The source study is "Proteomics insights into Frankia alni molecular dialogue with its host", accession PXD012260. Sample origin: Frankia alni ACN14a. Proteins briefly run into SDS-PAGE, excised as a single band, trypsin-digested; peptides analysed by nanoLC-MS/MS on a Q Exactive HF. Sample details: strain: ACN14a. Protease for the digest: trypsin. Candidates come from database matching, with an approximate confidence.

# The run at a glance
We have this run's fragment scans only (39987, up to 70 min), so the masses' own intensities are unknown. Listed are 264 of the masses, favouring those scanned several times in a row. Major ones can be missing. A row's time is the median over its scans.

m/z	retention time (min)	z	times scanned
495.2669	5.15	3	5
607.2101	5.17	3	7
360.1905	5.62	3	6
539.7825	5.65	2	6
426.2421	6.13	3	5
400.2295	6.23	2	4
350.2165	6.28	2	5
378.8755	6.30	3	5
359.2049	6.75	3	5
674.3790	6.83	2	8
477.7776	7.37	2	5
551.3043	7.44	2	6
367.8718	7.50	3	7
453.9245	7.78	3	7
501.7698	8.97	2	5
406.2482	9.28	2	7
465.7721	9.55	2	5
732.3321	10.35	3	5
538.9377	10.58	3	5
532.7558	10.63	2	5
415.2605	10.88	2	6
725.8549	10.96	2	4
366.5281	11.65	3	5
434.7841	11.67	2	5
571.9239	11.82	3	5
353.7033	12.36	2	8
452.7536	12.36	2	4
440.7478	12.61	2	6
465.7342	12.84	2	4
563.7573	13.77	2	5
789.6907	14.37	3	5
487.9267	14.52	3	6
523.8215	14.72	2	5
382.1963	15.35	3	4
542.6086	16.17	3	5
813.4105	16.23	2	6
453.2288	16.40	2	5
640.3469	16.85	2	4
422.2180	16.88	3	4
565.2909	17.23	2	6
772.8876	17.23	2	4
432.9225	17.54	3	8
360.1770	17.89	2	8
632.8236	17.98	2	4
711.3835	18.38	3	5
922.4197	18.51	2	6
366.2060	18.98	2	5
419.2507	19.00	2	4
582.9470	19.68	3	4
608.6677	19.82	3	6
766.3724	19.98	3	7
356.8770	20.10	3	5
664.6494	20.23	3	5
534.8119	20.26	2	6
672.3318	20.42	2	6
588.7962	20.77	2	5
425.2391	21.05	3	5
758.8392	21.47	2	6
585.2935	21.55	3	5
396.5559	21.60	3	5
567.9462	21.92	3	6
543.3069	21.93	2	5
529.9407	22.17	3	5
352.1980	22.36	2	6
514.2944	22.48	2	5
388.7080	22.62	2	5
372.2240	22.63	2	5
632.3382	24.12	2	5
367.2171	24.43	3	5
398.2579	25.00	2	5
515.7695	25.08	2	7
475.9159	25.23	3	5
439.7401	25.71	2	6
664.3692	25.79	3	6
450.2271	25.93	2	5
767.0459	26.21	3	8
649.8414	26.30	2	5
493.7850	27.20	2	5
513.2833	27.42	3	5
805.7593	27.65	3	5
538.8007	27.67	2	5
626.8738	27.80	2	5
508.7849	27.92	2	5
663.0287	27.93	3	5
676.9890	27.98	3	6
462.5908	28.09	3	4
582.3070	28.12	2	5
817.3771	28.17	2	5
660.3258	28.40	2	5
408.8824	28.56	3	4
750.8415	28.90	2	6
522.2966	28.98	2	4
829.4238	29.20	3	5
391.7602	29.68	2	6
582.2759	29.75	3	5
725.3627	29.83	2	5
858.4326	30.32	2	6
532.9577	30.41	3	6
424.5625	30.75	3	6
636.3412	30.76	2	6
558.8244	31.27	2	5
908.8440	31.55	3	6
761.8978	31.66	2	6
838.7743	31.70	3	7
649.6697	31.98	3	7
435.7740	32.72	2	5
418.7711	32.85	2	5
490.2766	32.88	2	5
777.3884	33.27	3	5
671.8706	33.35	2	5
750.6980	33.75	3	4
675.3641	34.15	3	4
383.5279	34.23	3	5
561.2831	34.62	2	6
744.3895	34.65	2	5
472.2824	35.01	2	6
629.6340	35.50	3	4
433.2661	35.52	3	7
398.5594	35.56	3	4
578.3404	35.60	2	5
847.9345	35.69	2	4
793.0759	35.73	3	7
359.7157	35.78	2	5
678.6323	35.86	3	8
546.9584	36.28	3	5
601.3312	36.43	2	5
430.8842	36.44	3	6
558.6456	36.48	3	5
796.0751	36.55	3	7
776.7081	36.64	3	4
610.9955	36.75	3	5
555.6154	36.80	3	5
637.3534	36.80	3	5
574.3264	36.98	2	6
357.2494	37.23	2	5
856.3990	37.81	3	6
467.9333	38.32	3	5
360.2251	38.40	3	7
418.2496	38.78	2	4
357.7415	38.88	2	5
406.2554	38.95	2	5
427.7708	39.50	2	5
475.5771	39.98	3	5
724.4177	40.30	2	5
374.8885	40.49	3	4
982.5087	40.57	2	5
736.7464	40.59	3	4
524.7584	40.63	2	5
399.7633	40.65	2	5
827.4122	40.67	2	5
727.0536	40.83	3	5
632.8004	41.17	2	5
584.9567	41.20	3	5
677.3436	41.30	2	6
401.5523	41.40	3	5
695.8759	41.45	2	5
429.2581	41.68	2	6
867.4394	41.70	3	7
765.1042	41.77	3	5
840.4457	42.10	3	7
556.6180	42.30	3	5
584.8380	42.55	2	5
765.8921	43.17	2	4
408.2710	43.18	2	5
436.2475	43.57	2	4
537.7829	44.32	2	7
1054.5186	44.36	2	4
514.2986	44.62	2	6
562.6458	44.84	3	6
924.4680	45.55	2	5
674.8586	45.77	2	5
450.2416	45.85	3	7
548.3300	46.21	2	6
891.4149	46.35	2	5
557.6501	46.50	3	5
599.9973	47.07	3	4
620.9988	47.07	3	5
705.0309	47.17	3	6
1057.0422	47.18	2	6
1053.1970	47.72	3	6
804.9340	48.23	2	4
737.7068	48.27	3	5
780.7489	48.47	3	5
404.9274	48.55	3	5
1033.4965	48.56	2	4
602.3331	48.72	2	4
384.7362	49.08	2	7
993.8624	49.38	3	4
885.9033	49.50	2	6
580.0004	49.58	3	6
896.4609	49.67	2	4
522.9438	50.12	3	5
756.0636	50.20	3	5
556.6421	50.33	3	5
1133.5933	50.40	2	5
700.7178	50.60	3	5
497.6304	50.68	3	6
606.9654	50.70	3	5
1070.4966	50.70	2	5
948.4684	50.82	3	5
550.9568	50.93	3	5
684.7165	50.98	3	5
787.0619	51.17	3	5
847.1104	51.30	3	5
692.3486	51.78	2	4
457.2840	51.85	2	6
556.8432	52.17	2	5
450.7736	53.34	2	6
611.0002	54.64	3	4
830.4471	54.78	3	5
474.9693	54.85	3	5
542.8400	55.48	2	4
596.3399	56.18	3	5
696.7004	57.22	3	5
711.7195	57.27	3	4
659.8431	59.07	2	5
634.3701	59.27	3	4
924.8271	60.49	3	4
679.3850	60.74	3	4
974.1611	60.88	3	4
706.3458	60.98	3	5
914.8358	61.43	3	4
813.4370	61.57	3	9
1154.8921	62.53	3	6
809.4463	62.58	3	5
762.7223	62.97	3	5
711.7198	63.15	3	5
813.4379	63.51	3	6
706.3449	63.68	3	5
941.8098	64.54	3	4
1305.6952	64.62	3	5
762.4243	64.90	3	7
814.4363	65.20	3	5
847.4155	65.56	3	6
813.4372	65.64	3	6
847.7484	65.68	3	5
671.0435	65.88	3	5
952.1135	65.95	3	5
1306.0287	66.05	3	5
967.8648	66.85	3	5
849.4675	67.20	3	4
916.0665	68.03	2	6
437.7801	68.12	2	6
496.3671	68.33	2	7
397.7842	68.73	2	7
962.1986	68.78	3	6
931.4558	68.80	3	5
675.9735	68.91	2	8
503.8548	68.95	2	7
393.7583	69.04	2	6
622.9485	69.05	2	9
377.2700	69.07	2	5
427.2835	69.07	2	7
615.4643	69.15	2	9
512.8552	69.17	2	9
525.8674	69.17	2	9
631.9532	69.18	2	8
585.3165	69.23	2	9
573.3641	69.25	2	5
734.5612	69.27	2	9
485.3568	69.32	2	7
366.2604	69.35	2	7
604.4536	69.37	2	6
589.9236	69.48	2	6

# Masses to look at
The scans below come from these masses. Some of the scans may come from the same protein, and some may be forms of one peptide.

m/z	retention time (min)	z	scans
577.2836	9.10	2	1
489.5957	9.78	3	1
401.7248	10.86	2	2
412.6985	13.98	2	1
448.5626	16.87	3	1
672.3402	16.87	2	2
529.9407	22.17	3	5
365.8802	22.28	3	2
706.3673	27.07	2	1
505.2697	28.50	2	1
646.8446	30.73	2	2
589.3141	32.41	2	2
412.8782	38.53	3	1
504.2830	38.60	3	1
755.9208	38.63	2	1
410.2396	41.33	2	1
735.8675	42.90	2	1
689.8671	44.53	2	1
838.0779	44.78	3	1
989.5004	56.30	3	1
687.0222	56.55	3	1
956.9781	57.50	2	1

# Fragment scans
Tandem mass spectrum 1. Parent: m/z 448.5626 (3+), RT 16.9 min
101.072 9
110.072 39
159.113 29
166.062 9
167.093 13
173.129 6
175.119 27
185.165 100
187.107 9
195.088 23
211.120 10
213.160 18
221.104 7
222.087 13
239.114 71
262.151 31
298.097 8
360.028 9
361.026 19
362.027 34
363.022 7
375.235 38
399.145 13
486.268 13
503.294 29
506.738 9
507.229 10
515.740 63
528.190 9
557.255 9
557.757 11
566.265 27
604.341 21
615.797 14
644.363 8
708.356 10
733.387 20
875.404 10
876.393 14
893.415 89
Likeliest peptide: LVTHC(cam)ETQLSR
Estimated probability: 0.99
Protein: Phosphoketolase (FRAAL3470, Q0RK45)
Peak assignments: 185.165: a2 | 893.415: y7 | 239.114: TH internal | 515.740: y8^2 | 110.072: imm(H) | 375.235: y3 | 262.151: y2 | 503.294: y4 | 175.119: y1 | 566.265: y9^2 | 604.341: y5 | 733.387: y6 | 213.160: b2 | 876.393: y7-NH3 | 615.797: y10^2 | 486.268: y4-NH3 | 399.145: THC(cam) internal | 557.757: y9-H2O^2 13C | 507.229: y8-NH3^2 | 211.120: TH-CO internal | 875.404: y7-H2O | 506.738: y8-H2O^2 | 101.072: imm(Q) | 557.255: y9-H2O^2 | 528.190: THC(cam)E internal | 298.097: HC(cam) internal | 221.104: TH-H2O internal

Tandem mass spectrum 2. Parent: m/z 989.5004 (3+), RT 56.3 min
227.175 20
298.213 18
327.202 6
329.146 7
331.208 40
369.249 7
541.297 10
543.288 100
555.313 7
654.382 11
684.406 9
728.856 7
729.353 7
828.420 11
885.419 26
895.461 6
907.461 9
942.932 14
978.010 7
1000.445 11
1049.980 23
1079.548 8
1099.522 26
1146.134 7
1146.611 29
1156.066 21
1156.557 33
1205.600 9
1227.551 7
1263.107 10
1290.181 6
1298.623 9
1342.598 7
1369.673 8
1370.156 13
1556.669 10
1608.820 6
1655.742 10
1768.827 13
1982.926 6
Likeliest peptide: LLAAADVLVVDDTPDELDRDGLDPDGVR isolated at M+2
Estimated probability: 0.99
Protein: Formyl-CoA transferase (FRAAL3522, Q0RJZ5)
Peak assignments: 543.288: y5 | 331.208: y3 | 1099.522: y20^2 | 885.419: y16^2 | 1049.980: y19^2 | 1156.066: y21^2 | 227.175: b2 | 298.213: b3 | 942.932: y17^2 | 1000.445: y18^2 | 828.420: y8 | 654.382: b7 | 1263.107: y23^2 | 1298.623: y24^2 | 1205.600: y22^2 | 329.146: AAAD internal | 729.353: y13^2 13C | 555.313: b6 | 728.856: y13^2 | 369.249: b4 | 327.202: LAAA internal

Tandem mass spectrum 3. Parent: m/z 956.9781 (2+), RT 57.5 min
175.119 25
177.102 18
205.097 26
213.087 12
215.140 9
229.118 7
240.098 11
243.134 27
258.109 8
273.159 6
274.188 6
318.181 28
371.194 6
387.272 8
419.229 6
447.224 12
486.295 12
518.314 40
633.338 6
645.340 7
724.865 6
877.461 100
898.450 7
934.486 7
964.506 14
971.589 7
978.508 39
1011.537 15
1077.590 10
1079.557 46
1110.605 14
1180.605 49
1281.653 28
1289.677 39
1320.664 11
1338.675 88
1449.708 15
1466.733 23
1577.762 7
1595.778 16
Likeliest peptide: GFIEQGTTTTPFDMLVR
Estimated probability: 0.99
Protein: Phosphoketolase (FRAAL3470, Q0RK45)
Peak assignments: 877.461: y7 | 1338.675: y12 | 1180.605: y10 | 1079.557: y9 | 518.314: y4 | 978.508: y8 | 1281.653: y11 | 318.181: b3 | 243.134: IE internal | 205.097: b2 | 175.119: y1 | 1466.733: y13 | 177.102: a2 | 1595.778: y14 | 1449.708: y13-NH3 | 447.224: b4 | 1320.664: y12-H2O | 240.098: EQ-H2O internal | 215.140: IE-CO internal | 387.272: y3 | 258.109: EQ internal | 1577.762: y14-H2O | 633.338: y5 | 419.229: a4 | 371.194: IEQ internal | 724.865: y13-H2O^2 | 274.188: y2

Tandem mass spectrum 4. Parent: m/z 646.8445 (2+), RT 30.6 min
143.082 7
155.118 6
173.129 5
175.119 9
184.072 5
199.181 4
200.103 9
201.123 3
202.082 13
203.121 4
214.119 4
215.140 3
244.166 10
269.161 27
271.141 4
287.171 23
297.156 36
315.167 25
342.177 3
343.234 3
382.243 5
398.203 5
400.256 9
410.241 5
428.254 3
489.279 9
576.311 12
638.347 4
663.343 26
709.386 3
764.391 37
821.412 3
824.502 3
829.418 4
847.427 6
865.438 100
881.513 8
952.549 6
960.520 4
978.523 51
Likeliest peptide: GGSIITTSSGSGLR
Estimated probability: 0.99
Protein: Short-chain dehydrogenase, SDR family (FRAAL0322, Q0RTV0)
Peak assignments: 865.438: y9 | 978.523: y10 | 764.391: y8 | 297.156: b4-H2O | 663.343: y7 | 315.167: b4 | 287.171: a4 | 202.082: b3 | 576.311: y6 | 400.256: a5 | 489.279: y5 | 175.119: y1 | 847.427: y9-H2O | 184.072: b3-H2O | 173.129: SI-CO internal | 410.241: b5-H2O | 960.520: y10-H2O | 215.140: IT internal | 428.254: b5 | 201.123: SI internal
Likely also present: AAAQAGPDAVVVPK [z=2] - 143.082: b2 | 214.119: b3 | 244.166: y2 | 342.177: b4 | 343.234: y3 | 881.513: y9 | 952.549: y10

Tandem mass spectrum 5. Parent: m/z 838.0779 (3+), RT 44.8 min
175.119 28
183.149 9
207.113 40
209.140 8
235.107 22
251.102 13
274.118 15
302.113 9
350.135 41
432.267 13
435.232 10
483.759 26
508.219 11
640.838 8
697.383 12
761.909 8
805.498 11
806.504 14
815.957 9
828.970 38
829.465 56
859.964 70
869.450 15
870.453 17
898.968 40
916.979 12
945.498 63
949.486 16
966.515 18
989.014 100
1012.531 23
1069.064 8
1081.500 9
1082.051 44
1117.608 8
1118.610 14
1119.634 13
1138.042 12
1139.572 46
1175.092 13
Likeliest peptide: YADWSGNPVEITAAAPPPGADTRR
Estimated probability: 0.99
Protein: Formyl-CoA transferase (FRAAL3522, Q0RJZ5)
Peak assignments: 989.014: y20^2 | 859.964: y17^2 | 945.498: y19^2 | 1139.572: y22^2 | 1082.051: y21^2 | 350.135: b3 | 207.113: a2 | 175.119: y1 | 483.759: y9^2 | 235.107: b2 | 966.515: y9 | 949.486: y9-NH3 | 869.450: y8 | 274.118: WS internal | 1175.092: y23^2 | 432.267: y3 | 916.979: y18^2 | 697.383: y14^2 | 435.232: y8^2 | 302.113: DW internal | 761.909: y15^2 | 640.838: y13^2

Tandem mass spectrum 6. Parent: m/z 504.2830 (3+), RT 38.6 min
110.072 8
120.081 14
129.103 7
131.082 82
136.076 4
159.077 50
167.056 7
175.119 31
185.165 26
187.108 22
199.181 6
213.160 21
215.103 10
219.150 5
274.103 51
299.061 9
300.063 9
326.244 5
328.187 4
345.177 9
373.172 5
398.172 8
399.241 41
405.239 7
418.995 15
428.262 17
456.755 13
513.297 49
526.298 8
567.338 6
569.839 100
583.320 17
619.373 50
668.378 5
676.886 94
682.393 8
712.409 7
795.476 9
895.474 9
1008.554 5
Likeliest peptide: SADVLLDNVRPGVR
Estimated probability: 0.99
Protein: Formyl-CoA transferase (FRAAL3522, Q0RJZ5)
Peak assignments: 569.839: y10^2 | 676.886: y12^2 | 131.082: a2 | 274.103: b3 | 159.077: b2 | 619.373: y11^2 | 513.297: y9^2 | 399.241: y7^2 | 175.119: y1 | 187.108: DV-CO internal | 428.262: y4 | 456.755: y8^2 | 215.103: DV internal | 345.177: a4 | 895.474: y8-NH3 | 712.409: y13^2 | 567.338: y5-NH3 | 668.378: y12-NH3^2 | 373.172: b4 | 1008.554: y9-NH3 | 328.187: DVL internal
Likely also present: LVLVGPPGAGK [z=2] - 213.160: b2 | 326.244: b3 | 526.298: y6 | 583.320: y7 | 682.393: y8 | 795.476: y9

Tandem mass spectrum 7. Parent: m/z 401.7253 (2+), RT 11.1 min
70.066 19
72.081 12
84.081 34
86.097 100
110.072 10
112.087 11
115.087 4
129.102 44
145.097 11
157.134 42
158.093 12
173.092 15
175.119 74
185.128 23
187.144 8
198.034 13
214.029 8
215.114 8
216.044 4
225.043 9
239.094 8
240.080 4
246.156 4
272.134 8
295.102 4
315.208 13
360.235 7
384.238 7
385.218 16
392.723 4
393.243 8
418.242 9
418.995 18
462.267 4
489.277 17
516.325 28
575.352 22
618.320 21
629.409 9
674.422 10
Likeliest peptide: LAEATAAR
Estimated probability: 0.98
Protein: Uncharacterized protein (FRAAL3687, Q0RJI2)
Peak assignments: 86.097: imm(L/I) | 175.119: y1 | 157.134: a2 | 185.128: b2 | 618.320: y6 | 489.277: y5 | 173.092: AT internal | 158.093: y1-NH3 | 112.087: imm(R-NH3) | 145.097: AT-CO internal | 418.242: y4 | 392.723: parent-H2O^2 | 246.156: y2

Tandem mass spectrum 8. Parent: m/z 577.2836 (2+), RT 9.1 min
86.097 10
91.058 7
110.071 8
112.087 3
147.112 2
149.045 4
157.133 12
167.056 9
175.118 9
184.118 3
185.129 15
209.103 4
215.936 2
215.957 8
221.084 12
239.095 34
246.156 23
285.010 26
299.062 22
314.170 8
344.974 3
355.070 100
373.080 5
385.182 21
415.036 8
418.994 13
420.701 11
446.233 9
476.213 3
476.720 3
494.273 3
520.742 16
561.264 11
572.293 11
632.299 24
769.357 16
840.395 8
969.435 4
Likeliest peptide: IAEAHADAEAR
Estimated probability: 0.99
Protein: Uncharacterized protein (FRAAL3687, Q0RJI2)
Peak assignments: 632.299: y6 | 246.156: y2 | 385.182: y7^2 | 769.357: y7 | 520.742: y10^2 | 185.129: b2 | 157.133: a2 | 420.701: y8^2 | 561.264: y5 | 86.097: imm(L/I) | 446.233: y4 | 175.118: y1 | 840.395: y8 | 110.071: imm(H) | 314.170: b3 | 969.435: y9 | 209.103: AH internal | 476.720: y9-H2O^2 13C | 476.213: y9-H2O^2 | 112.087: imm(R-NH3)

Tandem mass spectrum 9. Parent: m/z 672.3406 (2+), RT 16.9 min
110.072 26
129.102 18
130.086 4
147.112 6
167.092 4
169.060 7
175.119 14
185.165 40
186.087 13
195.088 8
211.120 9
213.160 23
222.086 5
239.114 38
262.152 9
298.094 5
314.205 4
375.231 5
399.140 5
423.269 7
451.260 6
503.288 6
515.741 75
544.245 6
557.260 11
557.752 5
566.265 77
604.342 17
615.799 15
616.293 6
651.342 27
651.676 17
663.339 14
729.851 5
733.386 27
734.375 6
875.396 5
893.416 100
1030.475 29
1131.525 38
Same neutral mass as scan 1, at another charge and at about the same time. The peaks in common include that scan's y2, y3, y5, y6, y7, y8^2, y9^2 and y10^2.
Likeliest peptide: LVTHC(cam)ETQLSR
Estimated probability: 0.99
Protein: Phosphoketolase (FRAAL3470, Q0RK45)
Peak assignments: 893.416: y7 | 566.265: y9^2 | 515.741: y8^2 | 185.165: a2 | 239.114: TH internal | 1131.525: y9 | 1030.475: y8 | 733.386: y6 | 110.072: imm(H) | 213.160: b2 | 604.342: y5 | 615.799: y10^2 | 663.339: parent-H2O^2 | 175.119: y1 | 557.260: y9-H2O^2 | 262.152: y2 | 211.120: TH-CO internal | 375.231: y3 | 557.752: y9-NH3^2 | 314.205: b3

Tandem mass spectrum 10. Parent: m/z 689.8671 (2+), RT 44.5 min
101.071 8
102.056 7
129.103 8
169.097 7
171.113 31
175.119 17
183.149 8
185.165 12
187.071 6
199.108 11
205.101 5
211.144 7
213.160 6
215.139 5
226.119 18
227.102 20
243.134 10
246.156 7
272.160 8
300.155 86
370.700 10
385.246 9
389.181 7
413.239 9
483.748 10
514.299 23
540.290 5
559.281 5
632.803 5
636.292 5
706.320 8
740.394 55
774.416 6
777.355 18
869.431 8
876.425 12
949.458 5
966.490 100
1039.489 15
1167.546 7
Likeliest peptide: IGELPEPEPLER
Estimated probability: 0.99
Protein: GTP cyclohydrolase 1 type 2 homolog (FRAAL2219, Q0RNL8)
Peak assignments: 966.490: y8 | 300.155: b3 | 740.394: y6 | 171.113: b2 | 514.299: y4 | 227.102: PE internal | 175.119: y1 | 199.108: PE-CO internal | 483.748: y8^2 | 243.134: EL internal | 370.700: y6^2 | 385.246: a4 | 413.239: b4 | 183.149: LP-CO internal | 272.160: a3 | 869.431: y7 | 102.056: imm(E) | 211.144: LP internal | 187.071: GE internal | 215.139: EL-CO internal | 540.290: y9^2 | 949.458: y8-NH3

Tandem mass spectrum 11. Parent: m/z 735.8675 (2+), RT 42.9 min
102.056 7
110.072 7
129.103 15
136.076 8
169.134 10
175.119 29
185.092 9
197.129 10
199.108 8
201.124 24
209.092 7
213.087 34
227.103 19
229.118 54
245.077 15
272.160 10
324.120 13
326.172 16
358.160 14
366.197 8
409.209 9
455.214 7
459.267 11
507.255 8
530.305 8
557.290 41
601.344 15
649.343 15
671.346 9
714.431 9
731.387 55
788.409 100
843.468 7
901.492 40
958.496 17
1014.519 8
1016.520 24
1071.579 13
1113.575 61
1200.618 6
Likeliest peptide: IDEPDLGPC(cam)TVVR
Estimated probability: 0.99
Protein: Formyl-CoA transferase (FRAAL3522, Q0RJZ5)
Peak assignments: 788.409: y7 | 1113.575: y10 | 731.387: y6 | 229.118: b2 | 557.290: y10^2 | 901.492: y8 | 213.087: PD internal | 175.119: y1 | 201.124: a2 | 1016.520: y9 | 227.103: EP internal | 326.172: PDL internal | 245.077: DE internal | 358.160: b3 | 185.092: PD-CO internal | 366.197: y6^2 | 199.108: EP-CO internal | 455.214: b4 | 102.056: imm(E) | 209.092: EP-H2O internal

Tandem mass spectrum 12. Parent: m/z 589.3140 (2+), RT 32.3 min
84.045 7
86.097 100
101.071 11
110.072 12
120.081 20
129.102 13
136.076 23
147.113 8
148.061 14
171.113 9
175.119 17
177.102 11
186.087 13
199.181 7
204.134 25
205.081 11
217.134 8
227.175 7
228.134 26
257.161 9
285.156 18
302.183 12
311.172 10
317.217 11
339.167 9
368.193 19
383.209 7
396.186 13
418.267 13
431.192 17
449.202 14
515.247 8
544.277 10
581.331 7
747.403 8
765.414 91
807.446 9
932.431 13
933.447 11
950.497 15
Likeliest peptide: GGLGQPSYTIGK
Estimated probability: 0.99
Protein: Short-chain dehydrogenase, SDR family (FRAAL0322, Q0RTV0)
Peak assignments: 86.097: imm(L/I) | 765.414: y7 | 228.134: b3 | 204.134: y2 | 136.076: imm(Y) | 285.156: b4 | 950.497: y9 | 449.202: PSYT internal | 396.186: b5-NH3 | 418.267: y4 | 186.087: GQ internal | 129.102: y1-H2O | 317.217: y3 | 101.071: imm(Q) | 171.113: GL internal | 257.161: a4 | 147.113: y1 | 747.403: y7-H2O | 581.331: y5 | 383.209: y7^2 | 84.045: imm(Q-NH3)

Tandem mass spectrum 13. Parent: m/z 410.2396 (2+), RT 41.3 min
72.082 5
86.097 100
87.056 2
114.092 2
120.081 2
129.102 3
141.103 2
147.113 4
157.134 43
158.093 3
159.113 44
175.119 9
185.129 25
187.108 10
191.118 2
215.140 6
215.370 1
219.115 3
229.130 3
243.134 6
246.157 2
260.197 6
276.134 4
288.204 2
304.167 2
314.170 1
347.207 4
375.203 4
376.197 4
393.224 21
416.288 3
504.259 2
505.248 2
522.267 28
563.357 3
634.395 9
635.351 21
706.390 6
Likeliest peptide: LAIEFAR
Estimated probability: 0.99
Protein: Phosphoketolase (FRAAL3470, Q0RK45)
Peak assignments: 86.097: imm(L/I) | 157.134: a2 | 522.267: y4 | 185.129: b2 | 393.224: y3 | 635.351: y5 | 175.119: y1 | 706.390: y6 | 243.134: IE internal | 215.140: IE-CO internal | 376.197: y3-NH3 | 229.130: y2-NH3 | 219.115: FA internal | 158.093: y1-NH3 | 246.157: y2 | 504.259: y4-H2O | 191.118: FA-CO internal | 120.081: imm(F) | 314.170: AIE internal

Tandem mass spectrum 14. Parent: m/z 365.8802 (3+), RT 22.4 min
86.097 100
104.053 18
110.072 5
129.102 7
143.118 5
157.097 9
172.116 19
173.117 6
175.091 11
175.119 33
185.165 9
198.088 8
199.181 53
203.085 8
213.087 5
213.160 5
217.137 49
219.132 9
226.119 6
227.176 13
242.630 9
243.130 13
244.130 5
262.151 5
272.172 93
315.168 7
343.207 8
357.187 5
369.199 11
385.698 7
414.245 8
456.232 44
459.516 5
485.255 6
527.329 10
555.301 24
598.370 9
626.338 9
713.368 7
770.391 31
Likeliest peptide: LIVGSAVSGHR
Estimated probability: 0.99
Protein: Short-chain dehydrogenase, SDR family (FRAAL0322, Q0RTV0)
Peak assignments: 86.097: imm(L/I) | 199.181: a2 | 456.232: y4 | 175.119: y1 | 770.391: y8 | 555.301: y5 | 227.176: b2 | 369.199: y3 | 157.097: VG internal | 185.165: IV-CO internal | 626.338: y6 | 713.368: y7 | 129.102: VG-CO internal | 315.168: VGSA internal | 385.698: y8^2 | 226.119: VGS-H2O internal | 357.187: y7^2 | 244.130: VGS internal | 110.072: imm(H) | 213.160: IV internal

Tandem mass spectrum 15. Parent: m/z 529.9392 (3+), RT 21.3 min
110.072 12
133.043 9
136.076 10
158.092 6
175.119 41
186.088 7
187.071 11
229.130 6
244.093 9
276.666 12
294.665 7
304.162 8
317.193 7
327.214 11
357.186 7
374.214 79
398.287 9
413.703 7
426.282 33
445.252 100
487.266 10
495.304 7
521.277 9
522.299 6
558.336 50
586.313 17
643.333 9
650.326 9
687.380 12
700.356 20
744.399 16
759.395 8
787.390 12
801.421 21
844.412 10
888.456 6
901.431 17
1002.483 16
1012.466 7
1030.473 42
Likeliest peptide: RVAVC(cam)GGSGGELAGAAR
Estimated probability: 0.99
Protein: GTP cyclohydrolase 1 type 2 homolog (FRAAL2219, Q0RNL8)
Peak assignments: 445.252: y5 | 374.214: y4 | 558.336: y6 | 1030.473: b11 | 175.119: y1 | 426.282: b4 | 801.421: y9 | 700.356: b7 | 901.431: b10 | 586.313: b5 | 744.399: y8 | 1002.483: a11 | 787.390: b8 | 687.380: y7 | 327.214: b3 | 187.071: GE internal | 844.412: b9 | 244.093: GGE internal | 643.333: b6 | 398.287: a4 | 133.043: imm(C(cam)) | 759.395: a8 | 1012.466: b11-H2O | 357.186: y4-NH3 | 317.193: y3 | 413.703: b9-H2O^2 | 229.130: y2-NH3 | 888.456: y10 | 158.092: y1-NH3

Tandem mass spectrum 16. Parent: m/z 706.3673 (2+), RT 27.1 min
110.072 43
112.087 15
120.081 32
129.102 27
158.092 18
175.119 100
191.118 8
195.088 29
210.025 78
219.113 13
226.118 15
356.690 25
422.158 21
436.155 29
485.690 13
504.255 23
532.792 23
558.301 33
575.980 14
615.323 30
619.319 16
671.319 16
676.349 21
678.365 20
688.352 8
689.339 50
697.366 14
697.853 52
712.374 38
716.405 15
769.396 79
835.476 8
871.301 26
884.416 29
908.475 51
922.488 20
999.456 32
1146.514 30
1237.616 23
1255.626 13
Likeliest peptide: FAERPLAHWER
Estimated probability: 0.99
Protein: Formyl-CoA transferase (FRAAL3522, Q0RJZ5)
Peak assignments: 175.119: y1 | 697.853: parent-NH3^2 | 908.475: y7 | 110.072: imm(H) | 120.081: imm(F) | 504.255: b4 | 1237.616: b10 | 532.792: y8^2 | 922.488: b8 | 158.092: y1-NH3 | 112.087: imm(R-NH3) | 697.366: parent-H2O^2 | 219.113: b2 | 191.118: a2

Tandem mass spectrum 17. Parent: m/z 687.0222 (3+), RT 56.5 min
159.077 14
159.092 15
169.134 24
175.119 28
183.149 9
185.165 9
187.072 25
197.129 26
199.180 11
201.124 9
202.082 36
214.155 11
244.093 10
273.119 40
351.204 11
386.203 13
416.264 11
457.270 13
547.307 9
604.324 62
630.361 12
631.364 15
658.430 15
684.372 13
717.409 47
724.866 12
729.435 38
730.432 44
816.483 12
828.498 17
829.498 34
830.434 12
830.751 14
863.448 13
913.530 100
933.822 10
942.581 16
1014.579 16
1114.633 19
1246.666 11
Likeliest peptide: SNAIC(cam)PGITMTPVLGMGIAR
Estimated probability: 0.99
Protein: Short-chain dehydrogenase, SDR family (FRAAL0322, Q0RTV0)
Peak assignments: 913.530: y9 | 604.324: y6 | 717.409: y7 | 273.119: b3 | 202.082: b2 | 175.119: y1 | 197.129: PV internal | 169.134: PV-CO internal | 1014.579: y10 | 386.203: b4 | 457.270: y9^2 | 816.483: y8 | 416.264: y4 | 1246.666: y12 | 547.307: y5

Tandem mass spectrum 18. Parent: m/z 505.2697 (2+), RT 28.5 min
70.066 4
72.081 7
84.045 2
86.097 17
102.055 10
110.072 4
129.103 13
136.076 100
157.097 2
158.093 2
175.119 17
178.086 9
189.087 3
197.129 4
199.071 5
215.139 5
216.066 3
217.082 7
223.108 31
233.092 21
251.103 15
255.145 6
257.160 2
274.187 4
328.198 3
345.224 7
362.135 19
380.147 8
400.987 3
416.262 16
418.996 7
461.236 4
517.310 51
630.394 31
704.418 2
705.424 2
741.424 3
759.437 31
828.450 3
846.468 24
Likeliest peptide: YSEITAAVR
Estimated probability: 0.99
Protein: Short-chain dehydrogenase, SDR family (FRAAL0322, Q0RTV0)
Peak assignments: 136.076: imm(Y) | 517.310: y5 | 630.394: y6 | 759.437: y7 | 223.108: a2 | 846.468: y8 | 233.092: b2-H2O | 362.135: b3-H2O | 175.119: y1 | 86.097: imm(L/I) | 416.262: y4 | 251.103: b2 | 102.055: imm(E) | 380.147: b3 | 72.081: imm(V) | 345.224: y3 | 217.082: SE internal | 215.139: IT internal | 199.071: SE-H2O internal | 197.129: IT-H2O internal | 274.187: y2 | 741.424: y7-H2O | 828.450: y8-H2O | 328.198: y3-NH3 | 189.087: SE-CO internal | 84.045: imm(E-H2O) | 257.160: y2-NH3 | 158.093: y1-NH3

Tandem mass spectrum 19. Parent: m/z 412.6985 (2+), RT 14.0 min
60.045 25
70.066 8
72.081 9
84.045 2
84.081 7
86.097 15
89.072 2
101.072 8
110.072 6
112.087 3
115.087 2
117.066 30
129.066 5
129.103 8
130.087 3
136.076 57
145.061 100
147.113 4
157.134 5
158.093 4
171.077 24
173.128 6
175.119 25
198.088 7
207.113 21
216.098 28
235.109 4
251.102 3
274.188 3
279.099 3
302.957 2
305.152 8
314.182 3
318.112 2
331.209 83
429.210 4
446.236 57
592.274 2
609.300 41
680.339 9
Likeliest peptide: SGAYDGVR
Estimated probability: 0.99
Protein: Formyl-CoA transferase (FRAAL3522, Q0RJZ5)
Peak assignments: 145.061: b2 | 331.209: y3 | 446.236: y4 | 136.076: imm(Y) | 609.300: y5 | 117.066: a2 | 216.098: b3 | 175.119: y1 | 60.045: a1 | 207.113: AY-CO internal | 680.339: y6 | 72.081: imm(V) | 305.152: y5^2 | 101.072: GA-CO internal | 198.088: b3-H2O | 129.066: GA internal | 158.093: y1-NH3 | 235.109: AY internal | 429.210: y4-NH3 | 279.099: YD internal | 112.087: imm(R-NH3) | 314.182: y3-NH3 | 274.188: y2 | 251.102: YD-CO internal | 592.274: y5-NH3

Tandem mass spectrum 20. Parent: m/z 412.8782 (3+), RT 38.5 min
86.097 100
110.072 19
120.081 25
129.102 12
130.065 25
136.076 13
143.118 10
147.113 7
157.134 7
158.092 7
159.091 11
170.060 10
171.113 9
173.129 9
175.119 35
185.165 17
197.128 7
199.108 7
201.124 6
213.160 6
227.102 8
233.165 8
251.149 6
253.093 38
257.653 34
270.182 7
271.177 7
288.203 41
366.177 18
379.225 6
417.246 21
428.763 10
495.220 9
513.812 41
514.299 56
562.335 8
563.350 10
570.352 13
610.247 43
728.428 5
Likeliest peptide: DHLEDLPEIR
Estimated probability: 0.99
Protein: Phosphoketolase (FRAAL3470, Q0RK45)
Peak assignments: 86.097: imm(L/I) | 514.299: y4 | 610.247: b5 | 288.203: y2 | 253.093: b2 | 175.119: y1 | 257.653: y4^2 | 417.246: y3 | 110.072: imm(H) | 366.177: b3 | 495.220: b4 | 227.102: PE internal | 199.108: PE-CO internal | 271.177: y2-NH3 | 158.092: y1-NH3 | 251.149: HL internal

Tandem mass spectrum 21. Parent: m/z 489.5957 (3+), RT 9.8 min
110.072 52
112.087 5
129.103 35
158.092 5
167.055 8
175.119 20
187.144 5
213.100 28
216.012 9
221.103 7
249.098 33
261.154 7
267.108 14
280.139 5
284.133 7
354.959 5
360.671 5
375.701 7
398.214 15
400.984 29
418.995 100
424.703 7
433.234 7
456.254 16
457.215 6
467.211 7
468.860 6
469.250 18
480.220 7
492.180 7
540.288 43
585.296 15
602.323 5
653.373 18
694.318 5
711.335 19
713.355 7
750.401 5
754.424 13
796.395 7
Likeliest peptide: KNAAAEQTLAAHGGK
Estimated probability: 0.99
Protein: 2-deoxy-D-gluconate 3-dehydrogenase (kduD, Q0RGH3)
Peak assignments: 110.072: imm(H) | 540.288: y6 | 129.103: y1-H2O | 469.250: y5 | 653.373: y7 | 456.254: b5 | 398.214: y4 | 585.296: b6 | 754.424: y8 | 261.154: y3 | 433.234: y9-NH3^2 | 713.355: b7 | 796.395: b8-H2O | 280.139: AAH internal

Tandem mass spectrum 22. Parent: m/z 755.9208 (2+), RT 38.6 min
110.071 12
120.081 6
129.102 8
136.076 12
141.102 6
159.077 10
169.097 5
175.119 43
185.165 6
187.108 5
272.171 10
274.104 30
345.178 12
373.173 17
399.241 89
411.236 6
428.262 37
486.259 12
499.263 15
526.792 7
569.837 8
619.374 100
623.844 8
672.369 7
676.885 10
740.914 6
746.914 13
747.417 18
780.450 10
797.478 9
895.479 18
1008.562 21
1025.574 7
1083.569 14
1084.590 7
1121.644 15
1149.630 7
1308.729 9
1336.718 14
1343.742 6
The same neutral mass as scan 6, at another charge and at about the same time. The peaks in common include scan 6's b3, b4, y1, y4, y7^2, y10^2, y11^2 and y12^2.
Likeliest peptide: SADVLLDNVRPGVR
Estimated probability: 0.99
Protein: Formyl-CoA transferase (FRAAL3522, Q0RJZ5)
Peak assignments: 619.374: y11^2 | 399.241: y7^2 | 175.119: y1 | 428.262: y4 | 274.104: b3 | 1008.562: y9-NH3 | 747.417: parent-NH3^2 | 895.479: y8-NH3 | 373.173: b4 | 1121.644: y10-NH3 | 1336.718: b13 | 1083.569: b10 | 746.914: parent-H2O^2 | 345.178: a4 | 486.259: b5 | 780.450: y7-NH3 | 159.077: b2 | 676.885: y12^2 | 797.478: y7 | 1308.729: a13 | 569.837: y10^2 | 1025.574: y9 | 411.236: y4-NH3

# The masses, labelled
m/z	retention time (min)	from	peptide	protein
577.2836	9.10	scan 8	IAEAHADAEAR	Uncharacterized protein (Q0RJI2)
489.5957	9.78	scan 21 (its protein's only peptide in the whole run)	KNAAAEQTLAAHGGK	kduD (rests on one peptide)
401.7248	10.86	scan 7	LAEATAAR	Uncharacterized protein (Q0RJI2)
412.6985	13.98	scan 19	SGAYDGVR	Formyl-CoA transferase (Q0RJZ5)
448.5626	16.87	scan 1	LVTHC(cam)ETQLSR	Phosphoketolase (Q0RK45)
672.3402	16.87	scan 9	LVTHC(cam)ETQLSR	Phosphoketolase (Q0RK45)
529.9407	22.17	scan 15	RVAVC(cam)GGSGGELAGAAR	GTP cyclohydrolase 1 type 2 homolog (Q0RNL8)
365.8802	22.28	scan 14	LIVGSAVSGHR	Short-chain dehydrogenase, SDR family (Q0RTV0)
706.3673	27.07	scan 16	FAERPLAHWER	Formyl-CoA transferase (Q0RJZ5)
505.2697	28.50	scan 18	YSEITAAVR	Short-chain dehydrogenase, SDR family (Q0RTV0)
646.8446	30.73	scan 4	GGSIITTSSGSGLR	Short-chain dehydrogenase, SDR family (Q0RTV0)
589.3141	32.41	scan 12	GGLGQPSYTIGK	Short-chain dehydrogenase, SDR family (Q0RTV0)
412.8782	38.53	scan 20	DHLEDLPEIR	Phosphoketolase (Q0RK45)
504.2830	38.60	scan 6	SADVLLDNVRPGVR	Formyl-CoA transferase (Q0RJZ5)
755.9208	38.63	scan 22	SADVLLDNVRPGVR	Formyl-CoA transferase (Q0RJZ5)
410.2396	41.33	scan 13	LAIEFAR	Phosphoketolase (Q0RK45)
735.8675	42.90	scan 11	IDEPDLGPC(cam)TVVR	Formyl-CoA transferase (Q0RJZ5)
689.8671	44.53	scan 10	IGELPEPEPLER	GTP cyclohydrolase 1 type 2 homolog (Q0RNL8)
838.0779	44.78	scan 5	YADWSGNPVEITAAAPPPGADTRR	Formyl-CoA transferase (Q0RJZ5)
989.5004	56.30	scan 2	LLAAADVLVVDDTPDELDRDGLDPDGVR isolated at M+2	Formyl-CoA transferase (Q0RJZ5)
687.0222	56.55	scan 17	SNAIC(cam)PGITMTPVLGMGIAR	Short-chain dehydrogenase, SDR family (Q0RTV0)
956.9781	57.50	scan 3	GFIEQGTTTTPFDMLVR	Phosphoketolase (Q0RK45)

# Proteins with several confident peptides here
- Scans 1, 3, 9, 13 and 20: 4 peptides of Phosphoketolase (FRAAL3470, Q0RK45). These scans cover residues 739-755, 766-772, 781-791 and 798-807 of its 822 residues.
- Scans 2, 5, 6, 11, 16, 19 and 22: 6 peptides of Formyl-CoA transferase (FRAAL3522, Q0RJZ5). These scans cover residues 2-9, 76-103, 296-306, 478-491, 733-745 and 747-770 of its 797 residues.
- Scans 4, 12, 14, 17 and 18: 5 peptides of Short-chain dehydrogenase, SDR family (FRAAL0322, Q0RTV0). These scans cover residues 112-122, 134-159, 180-199 and 262-270 of its 276 residues.
- Scans 7 and 8: 2 peptides of Uncharacterized protein (FRAAL3687, Q0RJI2). These scans cover residues 345-363 of its 521 residues.
- Scans 10 and 15: 2 peptides of GTP cyclohydrolase 1 type 2 homolog (FRAAL2219, Q0RNL8). These scans cover residues 176-187 and 215-231 of its 309 residues.